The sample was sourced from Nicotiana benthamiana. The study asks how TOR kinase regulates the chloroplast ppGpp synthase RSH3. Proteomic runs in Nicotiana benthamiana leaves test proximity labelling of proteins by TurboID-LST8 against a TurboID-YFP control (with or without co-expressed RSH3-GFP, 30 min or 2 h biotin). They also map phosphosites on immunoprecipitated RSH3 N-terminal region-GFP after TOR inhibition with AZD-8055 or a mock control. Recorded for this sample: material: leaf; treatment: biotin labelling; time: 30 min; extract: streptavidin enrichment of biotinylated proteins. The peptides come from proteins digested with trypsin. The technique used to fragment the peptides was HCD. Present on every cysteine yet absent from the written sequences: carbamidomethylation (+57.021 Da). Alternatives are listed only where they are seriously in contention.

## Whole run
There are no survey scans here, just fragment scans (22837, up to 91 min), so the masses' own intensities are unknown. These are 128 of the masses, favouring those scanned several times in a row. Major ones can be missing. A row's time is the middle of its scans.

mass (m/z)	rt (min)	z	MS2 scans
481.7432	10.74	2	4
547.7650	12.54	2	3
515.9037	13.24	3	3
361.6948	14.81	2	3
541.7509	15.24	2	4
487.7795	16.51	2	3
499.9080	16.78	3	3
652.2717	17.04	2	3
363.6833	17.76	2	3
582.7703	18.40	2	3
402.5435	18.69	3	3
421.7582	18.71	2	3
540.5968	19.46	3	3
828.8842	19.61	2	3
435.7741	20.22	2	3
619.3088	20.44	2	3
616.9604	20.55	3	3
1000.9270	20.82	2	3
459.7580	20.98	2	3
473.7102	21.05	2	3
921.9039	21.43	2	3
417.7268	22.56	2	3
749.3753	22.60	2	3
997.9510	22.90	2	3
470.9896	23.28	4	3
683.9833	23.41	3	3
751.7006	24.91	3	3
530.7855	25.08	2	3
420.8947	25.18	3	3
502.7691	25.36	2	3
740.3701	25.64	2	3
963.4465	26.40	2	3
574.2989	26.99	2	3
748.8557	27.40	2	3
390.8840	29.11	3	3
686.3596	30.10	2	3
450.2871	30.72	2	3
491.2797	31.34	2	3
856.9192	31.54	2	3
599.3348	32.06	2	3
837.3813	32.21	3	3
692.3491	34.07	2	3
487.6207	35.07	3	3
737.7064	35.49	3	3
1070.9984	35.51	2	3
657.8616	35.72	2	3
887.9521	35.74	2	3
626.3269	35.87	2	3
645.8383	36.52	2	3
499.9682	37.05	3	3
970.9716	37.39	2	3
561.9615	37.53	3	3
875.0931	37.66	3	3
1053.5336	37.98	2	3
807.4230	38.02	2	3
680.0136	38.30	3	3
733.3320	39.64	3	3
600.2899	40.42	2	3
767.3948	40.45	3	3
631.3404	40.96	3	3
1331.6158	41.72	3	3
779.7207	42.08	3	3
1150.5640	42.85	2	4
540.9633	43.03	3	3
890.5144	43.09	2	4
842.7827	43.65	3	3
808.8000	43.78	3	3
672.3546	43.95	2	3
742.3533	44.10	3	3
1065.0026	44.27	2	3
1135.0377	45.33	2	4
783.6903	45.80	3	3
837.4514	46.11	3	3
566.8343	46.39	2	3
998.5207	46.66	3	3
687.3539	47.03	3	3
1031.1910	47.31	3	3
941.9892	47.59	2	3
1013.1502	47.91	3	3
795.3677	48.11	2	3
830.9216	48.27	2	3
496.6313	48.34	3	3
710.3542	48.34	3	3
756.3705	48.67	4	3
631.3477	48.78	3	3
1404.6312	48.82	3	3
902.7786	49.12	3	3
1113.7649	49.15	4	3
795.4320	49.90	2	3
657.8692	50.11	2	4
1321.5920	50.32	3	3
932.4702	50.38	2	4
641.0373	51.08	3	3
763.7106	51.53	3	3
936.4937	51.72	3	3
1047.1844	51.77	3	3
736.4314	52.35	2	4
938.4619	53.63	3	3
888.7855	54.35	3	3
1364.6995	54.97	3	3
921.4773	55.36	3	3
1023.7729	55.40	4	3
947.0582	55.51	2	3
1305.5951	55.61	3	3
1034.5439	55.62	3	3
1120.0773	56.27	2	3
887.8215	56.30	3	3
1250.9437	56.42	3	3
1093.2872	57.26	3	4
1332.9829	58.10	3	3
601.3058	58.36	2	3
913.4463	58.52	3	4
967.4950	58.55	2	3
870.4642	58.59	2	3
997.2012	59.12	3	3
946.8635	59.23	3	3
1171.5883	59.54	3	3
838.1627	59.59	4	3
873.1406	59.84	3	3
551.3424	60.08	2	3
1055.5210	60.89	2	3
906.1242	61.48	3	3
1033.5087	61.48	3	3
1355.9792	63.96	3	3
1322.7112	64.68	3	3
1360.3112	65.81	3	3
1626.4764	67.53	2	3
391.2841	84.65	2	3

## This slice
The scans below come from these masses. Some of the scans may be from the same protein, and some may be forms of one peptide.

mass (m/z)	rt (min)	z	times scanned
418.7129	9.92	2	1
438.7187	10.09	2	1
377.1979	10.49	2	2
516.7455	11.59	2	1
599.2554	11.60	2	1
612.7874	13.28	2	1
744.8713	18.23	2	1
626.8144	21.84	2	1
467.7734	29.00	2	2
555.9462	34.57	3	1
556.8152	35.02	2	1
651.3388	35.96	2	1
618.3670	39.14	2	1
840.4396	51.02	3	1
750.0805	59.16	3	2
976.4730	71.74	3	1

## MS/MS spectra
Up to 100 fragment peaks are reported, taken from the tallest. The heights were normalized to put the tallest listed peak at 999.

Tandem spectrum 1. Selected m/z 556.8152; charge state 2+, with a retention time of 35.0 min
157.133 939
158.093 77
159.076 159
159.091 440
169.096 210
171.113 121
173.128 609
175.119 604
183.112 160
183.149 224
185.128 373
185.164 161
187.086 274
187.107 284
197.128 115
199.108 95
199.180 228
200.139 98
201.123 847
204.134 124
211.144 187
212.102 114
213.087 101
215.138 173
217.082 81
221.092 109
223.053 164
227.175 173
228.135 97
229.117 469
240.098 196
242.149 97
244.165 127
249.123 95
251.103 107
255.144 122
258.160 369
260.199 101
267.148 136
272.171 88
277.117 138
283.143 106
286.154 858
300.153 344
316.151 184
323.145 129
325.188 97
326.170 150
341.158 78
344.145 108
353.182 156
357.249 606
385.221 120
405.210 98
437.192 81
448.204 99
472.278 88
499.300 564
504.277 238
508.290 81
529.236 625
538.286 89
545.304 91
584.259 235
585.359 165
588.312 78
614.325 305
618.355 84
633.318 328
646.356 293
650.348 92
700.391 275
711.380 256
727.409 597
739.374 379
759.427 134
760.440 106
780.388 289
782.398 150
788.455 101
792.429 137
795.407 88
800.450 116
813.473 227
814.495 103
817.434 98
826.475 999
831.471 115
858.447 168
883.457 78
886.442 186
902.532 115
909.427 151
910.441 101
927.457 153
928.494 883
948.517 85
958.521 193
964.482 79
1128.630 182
Putative IDs:
1. ALDLDLDPIK, 0.99
Fragment assignments:
ion	m/z
a2+	157.13
b2+	185.13
y2+	260.20
b3+	300.15
y3+	357.25
y4+	472.28
y5+	585.36
y6+	700.39
y7+	813.47
y8+	928.49
b9-H2O+	948.52
Looks chimeric with: REDAGPLFFEVTER, 3+, precursor 555.95. Ions: y1+ 175.12, y3+ 405.21, y4+ 504.28, b5+ 529.24, y5+ 633.32, b7+ 739.37, y6+ 780.39, b8+ 886.44, y7+ 927.46

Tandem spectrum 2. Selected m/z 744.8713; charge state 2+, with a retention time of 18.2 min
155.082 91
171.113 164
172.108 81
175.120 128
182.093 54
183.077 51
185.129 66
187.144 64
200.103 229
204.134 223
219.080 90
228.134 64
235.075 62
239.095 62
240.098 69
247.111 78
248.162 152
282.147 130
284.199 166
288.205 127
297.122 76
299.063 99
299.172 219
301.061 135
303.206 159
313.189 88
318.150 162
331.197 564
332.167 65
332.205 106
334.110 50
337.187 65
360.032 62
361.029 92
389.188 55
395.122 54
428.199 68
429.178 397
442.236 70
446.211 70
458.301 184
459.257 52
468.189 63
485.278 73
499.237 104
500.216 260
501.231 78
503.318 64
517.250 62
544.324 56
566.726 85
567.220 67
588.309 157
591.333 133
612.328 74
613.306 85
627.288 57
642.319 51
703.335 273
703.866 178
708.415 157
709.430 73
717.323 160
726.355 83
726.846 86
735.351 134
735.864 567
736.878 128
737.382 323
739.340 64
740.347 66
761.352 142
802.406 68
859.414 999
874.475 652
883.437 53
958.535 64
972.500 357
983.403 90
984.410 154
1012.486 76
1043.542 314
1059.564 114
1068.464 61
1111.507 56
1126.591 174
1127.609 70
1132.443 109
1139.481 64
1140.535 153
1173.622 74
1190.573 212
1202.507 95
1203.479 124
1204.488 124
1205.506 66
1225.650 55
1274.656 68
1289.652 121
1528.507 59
Putative IDs:
1. QAVM(ox)AIGVDEQPSK, 0.99
Fragment assignments:
ion	m/z
internal-AV	171.11
a2+	172.11
b2-H2O+	182.09
b2-NH3+	183.08
internal-AI	185.13
b2+	200.10
internal-M(ox)A	219.08
internal-VM(ox)	247.11
b3-NH3+	282.15
b3+	299.17
y3-H2O+	313.19
internal-AVM(ox)	318.15
y3+	331.20
internal-M(ox)AI	332.17
internal-AVM(ox)A	389.19
b4-H2O+	428.20
b4-NH3+	429.18
y4-NH3+	442.24
b4+	446.21
y4+	459.26
b5-H2O+	499.24
b5-NH3+	500.22
b5+	517.25
y5+	588.31
b6-H2O+	612.33
b6-NH3+	613.31
y6+	703.34
p-H2O++	735.86
y7+	802.41
y8+	859.41
b9-H2O+	883.44
y9+	972.50
b10-H2O+	1012.49
y10+	1043.54
b11-H2O+	1140.54
y11+	1190.57
y12-CH4SO+	1225.65
y12+	1289.65

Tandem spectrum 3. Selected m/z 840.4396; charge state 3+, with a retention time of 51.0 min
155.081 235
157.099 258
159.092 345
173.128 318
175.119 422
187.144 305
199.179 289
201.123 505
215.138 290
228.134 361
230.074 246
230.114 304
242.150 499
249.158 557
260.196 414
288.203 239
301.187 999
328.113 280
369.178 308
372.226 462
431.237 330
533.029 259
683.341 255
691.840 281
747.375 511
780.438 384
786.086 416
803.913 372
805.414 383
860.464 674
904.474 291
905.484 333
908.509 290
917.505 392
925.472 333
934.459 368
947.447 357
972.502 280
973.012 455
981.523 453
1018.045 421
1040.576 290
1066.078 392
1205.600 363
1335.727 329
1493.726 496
Putative IDs:
1. GSQN(deam)GIQLLLGAEQEAQHIVNAAR isolated at M+1, 0.80
Fragment assignments:
ion	m/z
y1+	175.12
internal-LGA	242.15
y4+	431.24
y12++	683.34
y14++	747.38
y7+	780.44
y15++	803.91
y16++	860.46
y8+	908.51
y18-NH3++	972.50
y18-NH3++ 13C	973.01
y20++	1066.08
y14+	1493.73

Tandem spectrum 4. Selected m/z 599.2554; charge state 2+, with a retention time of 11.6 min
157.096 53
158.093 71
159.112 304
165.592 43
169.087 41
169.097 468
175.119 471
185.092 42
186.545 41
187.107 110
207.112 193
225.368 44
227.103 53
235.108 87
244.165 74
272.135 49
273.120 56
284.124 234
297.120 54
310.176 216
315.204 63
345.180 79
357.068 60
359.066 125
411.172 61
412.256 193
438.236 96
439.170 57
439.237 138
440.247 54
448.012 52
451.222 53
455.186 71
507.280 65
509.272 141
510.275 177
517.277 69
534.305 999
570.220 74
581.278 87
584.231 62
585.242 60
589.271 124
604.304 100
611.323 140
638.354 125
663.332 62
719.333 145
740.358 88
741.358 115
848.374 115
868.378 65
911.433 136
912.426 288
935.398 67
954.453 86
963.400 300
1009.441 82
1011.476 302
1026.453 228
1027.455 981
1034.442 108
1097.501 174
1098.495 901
Putative IDs:
1. YADEDSAAAER, 0.99
Fragment assignments:
ion	m/z
y1-NH3+	158.09
y1+	175.12
a2+	207.11
b2+	235.11
y5+	517.28
y6+	604.30
y7+	719.33
y8+	848.37
y9+	963.40
y10+	1034.44

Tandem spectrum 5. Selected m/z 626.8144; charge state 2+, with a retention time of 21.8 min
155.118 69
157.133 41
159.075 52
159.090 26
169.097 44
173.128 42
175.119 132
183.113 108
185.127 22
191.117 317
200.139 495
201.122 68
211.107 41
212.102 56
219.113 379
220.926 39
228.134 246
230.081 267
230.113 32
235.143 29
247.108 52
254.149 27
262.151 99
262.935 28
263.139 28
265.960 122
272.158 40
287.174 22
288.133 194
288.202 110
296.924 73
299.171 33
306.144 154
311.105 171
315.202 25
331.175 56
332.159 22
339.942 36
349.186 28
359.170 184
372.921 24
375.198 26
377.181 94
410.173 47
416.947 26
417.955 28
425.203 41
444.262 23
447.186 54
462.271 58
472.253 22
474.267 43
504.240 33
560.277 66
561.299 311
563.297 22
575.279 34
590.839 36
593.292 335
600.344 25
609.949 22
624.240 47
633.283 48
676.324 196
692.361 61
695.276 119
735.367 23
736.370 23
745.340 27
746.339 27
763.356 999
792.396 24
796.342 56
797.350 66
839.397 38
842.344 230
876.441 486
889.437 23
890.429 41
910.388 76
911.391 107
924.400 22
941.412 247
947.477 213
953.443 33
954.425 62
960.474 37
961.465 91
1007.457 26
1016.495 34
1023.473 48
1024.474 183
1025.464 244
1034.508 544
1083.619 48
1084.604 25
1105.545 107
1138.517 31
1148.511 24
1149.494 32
Putative IDs:
1. FASAISDSGEIR, 0.99
Fragment assignments:
ion	m/z
internal-AI-CO	157.13
internal-AS	159.08
internal-IS-CO	173.13
y1+	175.12
internal-IS-H2O	183.11
internal-AI	185.13
a2+	191.12
internal-IS	201.12
internal-ASA-H2O	212.10
b2+	219.11
internal-ASA	230.11
internal-SAI-H2O	254.15
internal-SAI	272.16
b3-H2O+	288.13
y2+	288.20
b3+	306.14
a4+	349.19
b4-H2O+	359.17
b4+	377.18
b5-H2O+	472.25
y4+	474.27
y5+	561.30
y6+	676.32
y7-H2O+	745.34
y7+	763.36
y8+	876.44
y9+	947.48
y10-H2O+	1016.50
y10+	1034.51
y11+	1105.55
Looks chimeric with: LNLNYEEAER, 2+, precursor 625.80. Ions: b2+ 228.13, y3+ 375.20, y4+ 504.24, y5+ 633.28, y6+ 796.34, y7+ 910.39, y8+ 1023.47

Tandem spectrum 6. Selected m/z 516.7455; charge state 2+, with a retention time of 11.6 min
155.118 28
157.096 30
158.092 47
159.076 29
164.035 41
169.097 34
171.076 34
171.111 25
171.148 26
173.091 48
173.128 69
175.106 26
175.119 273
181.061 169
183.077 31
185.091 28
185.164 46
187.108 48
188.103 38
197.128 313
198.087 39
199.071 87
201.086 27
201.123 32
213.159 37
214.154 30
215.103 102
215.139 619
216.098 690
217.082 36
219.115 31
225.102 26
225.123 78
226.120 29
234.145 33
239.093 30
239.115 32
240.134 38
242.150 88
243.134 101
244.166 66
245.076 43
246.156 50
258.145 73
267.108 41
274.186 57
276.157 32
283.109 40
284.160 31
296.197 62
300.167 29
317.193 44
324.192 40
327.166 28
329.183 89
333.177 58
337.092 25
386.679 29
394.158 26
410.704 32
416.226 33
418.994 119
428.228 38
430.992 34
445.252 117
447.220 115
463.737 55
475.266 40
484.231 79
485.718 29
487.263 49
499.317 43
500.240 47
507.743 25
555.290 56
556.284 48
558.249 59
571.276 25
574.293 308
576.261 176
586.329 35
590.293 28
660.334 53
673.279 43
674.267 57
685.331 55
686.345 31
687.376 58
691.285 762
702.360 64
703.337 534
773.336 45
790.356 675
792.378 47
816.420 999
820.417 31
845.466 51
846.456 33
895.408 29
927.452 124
Putative IDs:
1. EIVDENGEK, 0.99
Fragment assignments:
ion	m/z
a2+	215.14
b2-H2O+	225.12
b2+	243.13
y2-H2O+	258.15
y2+	276.16
b3-H2O+	324.19
y3+	333.18
y7-H2O++	386.68
y4+	447.22
p-H2O++	507.74
y5-H2O+	558.25
y5+	576.26
y6-H2O+	673.28
y6-NH3+	674.27
y6+	691.29
y7-NH3+	773.34
y7+	790.36
Looks chimeric with: SQLEEQAAR, 2+, precursor 516.26. Ions: y1+ 175.12, b2+ 216.10, y2+ 246.16, y3+ 317.19, b3+ 329.18, y4+ 445.25, y5+ 574.29, y6+ 703.34, y7+ 816.42

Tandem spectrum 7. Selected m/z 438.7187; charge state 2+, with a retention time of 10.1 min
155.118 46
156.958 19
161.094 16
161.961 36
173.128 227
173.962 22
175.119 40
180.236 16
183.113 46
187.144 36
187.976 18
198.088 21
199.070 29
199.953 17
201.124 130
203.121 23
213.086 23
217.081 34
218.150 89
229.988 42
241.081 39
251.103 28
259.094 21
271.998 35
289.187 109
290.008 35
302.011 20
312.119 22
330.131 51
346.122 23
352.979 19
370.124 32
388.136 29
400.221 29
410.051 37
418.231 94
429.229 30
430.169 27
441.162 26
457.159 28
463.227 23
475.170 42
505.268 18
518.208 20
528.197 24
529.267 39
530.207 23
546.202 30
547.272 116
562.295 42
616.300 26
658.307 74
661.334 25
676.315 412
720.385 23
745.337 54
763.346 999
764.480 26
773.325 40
Putative IDs:
1. LSEEEAAK, 0.99
Fragment assignments:
ion	m/z
a2+	173.13
b2-H2O+	183.11
internal-SE-H2O	199.07
b2+	201.12
internal-SE	217.08
y2+	218.15
internal-EE-H2O	241.08
internal-EE	259.09
y3+	289.19
internal-EEA-H2O	312.12
internal-EEA	330.13
internal-SEE	346.12
internal-EEE-H2O	370.12
internal-EEE	388.14
y4-H2O+	400.22
y4+	418.23
internal-SEEE	475.17
y5-H2O+	529.27
y5+	547.27
y6-H2O+	658.31
y6+	676.32
y7-H2O+	745.34
y7+	763.35

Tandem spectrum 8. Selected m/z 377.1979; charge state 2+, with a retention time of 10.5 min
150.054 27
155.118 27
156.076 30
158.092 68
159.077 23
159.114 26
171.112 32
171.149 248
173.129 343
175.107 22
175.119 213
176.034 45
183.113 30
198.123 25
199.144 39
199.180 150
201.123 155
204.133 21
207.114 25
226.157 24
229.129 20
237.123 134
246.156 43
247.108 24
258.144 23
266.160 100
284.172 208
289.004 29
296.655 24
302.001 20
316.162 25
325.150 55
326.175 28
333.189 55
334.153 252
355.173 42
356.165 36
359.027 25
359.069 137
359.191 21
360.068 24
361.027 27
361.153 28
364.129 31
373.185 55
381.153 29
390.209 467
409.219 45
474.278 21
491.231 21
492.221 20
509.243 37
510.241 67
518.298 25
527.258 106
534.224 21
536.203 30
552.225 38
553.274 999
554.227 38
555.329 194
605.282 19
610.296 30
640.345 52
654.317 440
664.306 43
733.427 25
Putative IDs:
1. VTYGSAR, 0.99
Fragment assignments:
ion	m/z
y1-NH3+	158.09
internal-SA	159.08
a2+	173.13
y1+	175.12
b2-H2O+	183.11
b2+	201.12
y2-NH3+	229.13
y2+	246.16
y3-NH3+	316.16
y3+	333.19
y4-NH3+	373.19
y4+	390.21
y5+	553.27
y6+	654.32

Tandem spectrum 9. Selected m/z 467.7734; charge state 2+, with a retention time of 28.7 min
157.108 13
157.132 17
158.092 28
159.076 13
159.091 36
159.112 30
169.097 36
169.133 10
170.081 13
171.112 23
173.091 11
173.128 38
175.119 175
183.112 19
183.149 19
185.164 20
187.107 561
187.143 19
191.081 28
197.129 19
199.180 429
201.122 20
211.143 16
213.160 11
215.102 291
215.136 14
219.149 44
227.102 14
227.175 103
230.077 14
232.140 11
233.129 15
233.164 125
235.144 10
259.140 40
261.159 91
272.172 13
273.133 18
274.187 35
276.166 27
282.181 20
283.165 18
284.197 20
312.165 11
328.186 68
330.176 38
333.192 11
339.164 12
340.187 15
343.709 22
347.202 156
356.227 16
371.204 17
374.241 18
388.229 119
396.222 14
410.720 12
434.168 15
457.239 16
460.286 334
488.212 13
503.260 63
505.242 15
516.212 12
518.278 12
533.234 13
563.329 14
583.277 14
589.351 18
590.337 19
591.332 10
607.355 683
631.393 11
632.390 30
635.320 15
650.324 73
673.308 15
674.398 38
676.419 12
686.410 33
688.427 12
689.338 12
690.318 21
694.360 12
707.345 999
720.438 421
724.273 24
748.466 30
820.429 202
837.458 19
Putative IDs:
1. DVIFIATR, 0.99
Fragment assignments:
ion	m/z
y1-H2O+	157.11
y1-NH3+	158.09
internal-AT	173.09
y1+	175.12
internal-VI-CO	185.16
a2+	187.11
internal-VI	213.16
b2+	215.10
internal-IF-CO	233.16
y2-NH3+	259.14
internal-IF	261.16
y2+	276.17
b3+	328.19
y3-NH3+	330.18
y3+	347.20
internal-IFI	374.24
b4-H2O+	457.24
y4+	460.29
y5+	607.36
y6+	720.44
Looks chimeric with: IIGFDNVR, 2+, precursor 467.26. Ions: b2+ 227.18, y2+ 274.19, b3+ 284.20, y3+ 388.23, y4+ 503.26, y5+ 650.32, y6+ 707.35, y7+ 820.43

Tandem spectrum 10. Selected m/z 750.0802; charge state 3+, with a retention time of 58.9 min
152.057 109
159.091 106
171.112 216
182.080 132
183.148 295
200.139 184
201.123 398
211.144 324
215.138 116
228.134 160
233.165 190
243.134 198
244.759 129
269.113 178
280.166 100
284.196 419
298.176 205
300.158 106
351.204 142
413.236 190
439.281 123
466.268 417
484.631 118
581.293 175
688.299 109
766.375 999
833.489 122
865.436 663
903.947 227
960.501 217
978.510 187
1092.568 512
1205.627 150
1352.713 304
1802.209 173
Putative IDs:
1. GLIEPISSVFINLVNADFTAK, 0.99
Fragment assignments:
ion	m/z
b2+	171.11
internal-PI-CO	183.15
y2-H2O+	200.14
y2-NH3+	201.12
internal-PI	211.14
internal-IE-CO	215.14
internal-IN	228.13
internal-IE	243.13
internal-PIS-H2O	280.17
b3+	284.20
internal-PIS	298.18
b4+	413.24
y4+	466.27
y5+	581.29
y7+	766.38
y8+	865.44
y9-H2O+	960.50
y9+	978.51
y10+	1092.57
y12+	1352.71

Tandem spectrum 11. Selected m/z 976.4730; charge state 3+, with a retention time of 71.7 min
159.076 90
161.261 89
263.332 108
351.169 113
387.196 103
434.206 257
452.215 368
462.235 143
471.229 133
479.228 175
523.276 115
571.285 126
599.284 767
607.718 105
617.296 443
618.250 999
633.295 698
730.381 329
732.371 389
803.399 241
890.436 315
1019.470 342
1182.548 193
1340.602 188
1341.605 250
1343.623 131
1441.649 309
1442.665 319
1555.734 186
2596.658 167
Putative IDs: no reliable match

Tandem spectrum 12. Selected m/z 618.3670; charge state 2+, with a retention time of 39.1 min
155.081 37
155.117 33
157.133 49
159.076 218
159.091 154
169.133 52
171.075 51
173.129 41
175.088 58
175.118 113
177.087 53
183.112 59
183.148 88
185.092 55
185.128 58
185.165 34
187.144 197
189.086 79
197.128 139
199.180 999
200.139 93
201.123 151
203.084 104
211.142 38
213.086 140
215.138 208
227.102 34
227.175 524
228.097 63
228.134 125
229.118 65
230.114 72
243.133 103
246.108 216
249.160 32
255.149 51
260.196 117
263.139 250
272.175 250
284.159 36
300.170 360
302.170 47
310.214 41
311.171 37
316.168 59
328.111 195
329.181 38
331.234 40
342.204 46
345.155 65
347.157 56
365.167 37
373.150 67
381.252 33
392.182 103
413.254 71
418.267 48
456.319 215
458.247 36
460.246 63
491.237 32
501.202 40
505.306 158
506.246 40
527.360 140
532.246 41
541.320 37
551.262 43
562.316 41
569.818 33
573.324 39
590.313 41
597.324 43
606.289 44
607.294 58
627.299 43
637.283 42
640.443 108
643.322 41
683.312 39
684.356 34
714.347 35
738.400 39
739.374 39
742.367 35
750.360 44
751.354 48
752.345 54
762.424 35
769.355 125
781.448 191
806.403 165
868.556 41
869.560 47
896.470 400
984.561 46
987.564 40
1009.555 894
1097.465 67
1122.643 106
Putative IDs:
1. IIIDYISSALK, 0.99
Fragment assignments:
ion	m/z
a2+	199.18
b2+	227.18
internal-SSA-H2O	228.10
internal-SSA	246.11
y2+	260.20
y3+	331.23
internal-IID	342.20
internal-IDY	392.18
y4+	418.27
y7+	781.45
y8+	896.47
y9+	1009.56
y10+	1122.64

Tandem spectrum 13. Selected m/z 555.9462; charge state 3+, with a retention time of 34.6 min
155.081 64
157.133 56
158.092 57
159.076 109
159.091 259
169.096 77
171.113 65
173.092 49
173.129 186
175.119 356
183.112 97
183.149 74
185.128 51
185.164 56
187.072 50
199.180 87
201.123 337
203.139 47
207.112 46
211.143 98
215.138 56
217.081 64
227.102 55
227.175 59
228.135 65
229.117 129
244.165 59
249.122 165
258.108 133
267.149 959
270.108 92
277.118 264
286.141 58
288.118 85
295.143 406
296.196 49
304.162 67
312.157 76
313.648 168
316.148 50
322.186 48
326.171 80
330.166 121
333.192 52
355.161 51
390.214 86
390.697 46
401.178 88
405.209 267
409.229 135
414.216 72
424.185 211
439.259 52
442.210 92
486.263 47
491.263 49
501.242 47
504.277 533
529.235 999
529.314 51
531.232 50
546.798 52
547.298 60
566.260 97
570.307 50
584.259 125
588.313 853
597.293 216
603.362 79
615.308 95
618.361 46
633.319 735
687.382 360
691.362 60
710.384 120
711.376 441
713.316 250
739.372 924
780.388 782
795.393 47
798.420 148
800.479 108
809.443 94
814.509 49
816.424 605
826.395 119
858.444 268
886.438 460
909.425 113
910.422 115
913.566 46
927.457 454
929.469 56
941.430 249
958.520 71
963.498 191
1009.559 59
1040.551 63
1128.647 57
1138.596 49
Putative IDs:
1. REDAGPLFFEVTER, 0.99
Fragment assignments:
ion	m/z
y1-NH3+	158.09
y1+	175.12
y2+	304.16
internal-EVT-H2O	312.16
b6++	313.65
internal-EVT	330.17
y6++	390.70
b3+	401.18
y3+	405.21
internal-FFE	424.19
y4-H2O+	486.26
a5+	501.24
y4+	504.28
b5+	529.24
y5-H2O+	615.31
y5+	633.32
a7+	711.38
b7+	739.37
y6+	780.39
a8+	858.44
b8+	886.44
y7-NH3+	910.42
y7+	927.46
y8+	1040.55

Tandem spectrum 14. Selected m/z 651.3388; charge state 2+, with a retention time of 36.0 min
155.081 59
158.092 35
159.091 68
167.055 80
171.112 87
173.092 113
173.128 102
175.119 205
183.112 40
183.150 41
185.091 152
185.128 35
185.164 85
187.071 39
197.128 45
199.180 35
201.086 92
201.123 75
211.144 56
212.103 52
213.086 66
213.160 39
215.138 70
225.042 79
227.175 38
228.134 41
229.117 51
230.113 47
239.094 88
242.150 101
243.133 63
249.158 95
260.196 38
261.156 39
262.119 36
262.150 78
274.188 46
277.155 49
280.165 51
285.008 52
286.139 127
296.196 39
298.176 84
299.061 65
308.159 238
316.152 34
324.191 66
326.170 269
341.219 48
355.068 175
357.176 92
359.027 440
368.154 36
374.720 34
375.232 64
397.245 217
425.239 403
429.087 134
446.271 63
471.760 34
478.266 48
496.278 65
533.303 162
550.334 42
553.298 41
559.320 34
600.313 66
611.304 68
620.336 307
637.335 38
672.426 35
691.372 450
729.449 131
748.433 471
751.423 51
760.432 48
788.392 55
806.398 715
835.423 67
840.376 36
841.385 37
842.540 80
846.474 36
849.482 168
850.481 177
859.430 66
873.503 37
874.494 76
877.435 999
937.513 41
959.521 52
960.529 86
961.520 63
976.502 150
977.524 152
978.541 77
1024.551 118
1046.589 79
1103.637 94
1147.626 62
Putative IDs:
1. (pyro)-QTIVADASSALSR, 0.99
Fragment assignments:
ion	m/z
y1-NH3+	158.09
internal-VA	171.11
internal-LS-CO	173.13
y1+	175.12
internal-LS-H2O	183.11
a2+	185.09
internal-AL	185.13
internal-IV-CO	185.16
internal-AD	187.07
internal-TI-H2O	197.13
internal-LS	201.12
b2+	213.09
internal-IV	213.16
internal-TI	215.14
y2+	262.15
internal-VAD	286.14
a3+	298.18
b3-H2O+	308.16
b3+	326.17
internal-VADA	357.18
y3+	375.23
a4+	397.25
b4+	425.24
y4+	446.27
b5-H2O+	478.27
b5+	496.28
y5+	533.30
b6+	611.30
y6+	620.34
y7+	691.37
y8-H2O+	788.39
y8+	806.40
y9-H2O+	859.43
y9+	877.44
y10+	976.50

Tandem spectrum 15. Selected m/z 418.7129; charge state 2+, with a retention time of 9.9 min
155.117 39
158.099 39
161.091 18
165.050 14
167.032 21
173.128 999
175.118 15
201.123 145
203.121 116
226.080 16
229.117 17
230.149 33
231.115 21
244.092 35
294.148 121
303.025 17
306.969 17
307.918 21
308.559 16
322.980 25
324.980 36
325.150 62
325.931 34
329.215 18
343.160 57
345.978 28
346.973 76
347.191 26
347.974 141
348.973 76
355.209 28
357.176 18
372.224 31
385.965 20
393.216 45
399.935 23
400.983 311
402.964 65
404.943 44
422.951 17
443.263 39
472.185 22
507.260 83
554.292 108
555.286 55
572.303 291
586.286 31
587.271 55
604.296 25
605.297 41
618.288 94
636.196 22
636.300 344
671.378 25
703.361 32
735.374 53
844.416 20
Putative IDs:
1. TVENVM(ox)K, 0.90
Fragment assignments:
ion	m/z
a2+	173.13
b2+	201.12
internal-EN-H2O	226.08
internal-VE	229.12
y2-CH4SO+	230.15
internal-EN	244.09
y2+	294.15
internal-VEN-H2O	325.15
internal-VEN	343.16
y3+	393.22
y4-CH4SO+	443.26
y4+	507.26
y5-CH4SO+	572.30
y5-H2O+	618.29
y5+	636.30
y6+	735.37

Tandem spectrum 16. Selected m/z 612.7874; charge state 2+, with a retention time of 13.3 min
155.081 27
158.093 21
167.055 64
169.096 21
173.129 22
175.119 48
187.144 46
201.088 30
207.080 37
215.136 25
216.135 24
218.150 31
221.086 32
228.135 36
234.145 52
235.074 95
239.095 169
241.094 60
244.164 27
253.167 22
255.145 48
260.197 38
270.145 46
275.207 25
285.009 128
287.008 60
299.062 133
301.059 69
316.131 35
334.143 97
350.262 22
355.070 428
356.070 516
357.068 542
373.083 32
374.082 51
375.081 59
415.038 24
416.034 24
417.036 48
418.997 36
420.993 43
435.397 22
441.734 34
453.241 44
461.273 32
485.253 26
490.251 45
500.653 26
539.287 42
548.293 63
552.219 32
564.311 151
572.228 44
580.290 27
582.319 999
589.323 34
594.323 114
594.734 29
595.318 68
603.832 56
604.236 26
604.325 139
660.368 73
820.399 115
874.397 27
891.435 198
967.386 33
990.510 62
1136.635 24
Putative IDs:
1. M(ox)SVACAQNLSK, 0.90
Fragment assignments:
ion	m/z
a2+	207.08
y2-H2O+	216.14
y2+	234.15
b2+	235.07
b3-CH4SO+	270.15
b3-H2O+	316.13
b3+	334.14
y4+	461.27
y6+	660.37
y7+	820.40
y8+	891.44
y9+	990.51

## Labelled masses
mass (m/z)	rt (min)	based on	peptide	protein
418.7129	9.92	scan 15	TVENVM(ox)K	Magnesium protoporphyrin IX methyltransferase, chloroplastic (A0A1U7WG90)
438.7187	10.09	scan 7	LSEEEAAK	Acyl-coenzyme A oxidase (A0A1U7X3Q7)
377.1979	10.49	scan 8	VTYGSAR	D-3-phosphoglycerate dehydrogenase (A0A1U7UZI5)
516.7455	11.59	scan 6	EIVDENGEK	Protein TIC 55, chloroplastic (A0A1U7VWH9)
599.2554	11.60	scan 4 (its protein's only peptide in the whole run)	YADEDSAAAER	Protein DETOXIFICATION (A0A1U7YGS4) (rests on one peptide)
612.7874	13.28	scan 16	M(ox)SVACAQNLSK	Acyl-coenzyme A oxidase (A0A1U7X3Q7)
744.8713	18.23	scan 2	QAVM(ox)AIGVDEQPSK	D-3-phosphoglycerate dehydrogenase (A0A1U7UZI5)
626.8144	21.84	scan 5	FASAISDSGEIR	D-3-phosphoglycerate dehydrogenase (A0A1U7UZI5)
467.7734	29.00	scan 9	DVIFIATR	40S ribosomal protein S7 (A0A1U7XDX1)
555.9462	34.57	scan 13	REDAGPLFFEVTER	Protein TIC 55, chloroplastic (A0A1U7VWH9)
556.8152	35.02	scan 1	ALDLDLDPIK	Probable carboxylesterase 8 (A0A1U7URG2)
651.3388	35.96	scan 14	(pyro)-QTIVADASSALSR	Acyl-coenzyme A oxidase (A0A1U7X3Q7)
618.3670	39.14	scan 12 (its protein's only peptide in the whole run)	IIIDYISSALK	GDSL esterase/lipase At5g03980-like (A0A1S4CUF8) (rests on one peptide)
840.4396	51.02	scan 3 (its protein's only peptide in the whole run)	GSQN(deam)GIQLLLGAEQEAQHIVNAAR isolated at M+1 (uncertain)	VATG2, if the peptide is right (rests on one peptide)
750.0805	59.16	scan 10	GLIEPISSVFINLVNADFTAK	D-3-phosphoglycerate dehydrogenase (A0A1U7UZI5)
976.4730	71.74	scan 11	unassigned	-

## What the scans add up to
- Scans 2, 5, 8 and 10: 4 peptides of D-3-phosphoglycerate dehydrogenase (LOC104210880, A0A1U7UZI5, Nicotiana sylvestris). These scans cover residues 409-415, 432-452, 487-498 and 565-578 of its 598 residues.
- Scans 6 and 13: 2 peptides of Protein TIC 55, chloroplastic (LOC104221378, A0A1U7VWH9, Nicotiana sylvestris). These scans cover residues 270-283 and 321-329 of its 557 residues.
- Scans 7, 14 and 16: 3 peptides of Acyl-coenzyme A oxidase (LOC104233747, A0A1U7X3Q7, Nicotiana sylvestris). These scans cover residues 81-88, 286-298 and 494-504 of its 664 residues.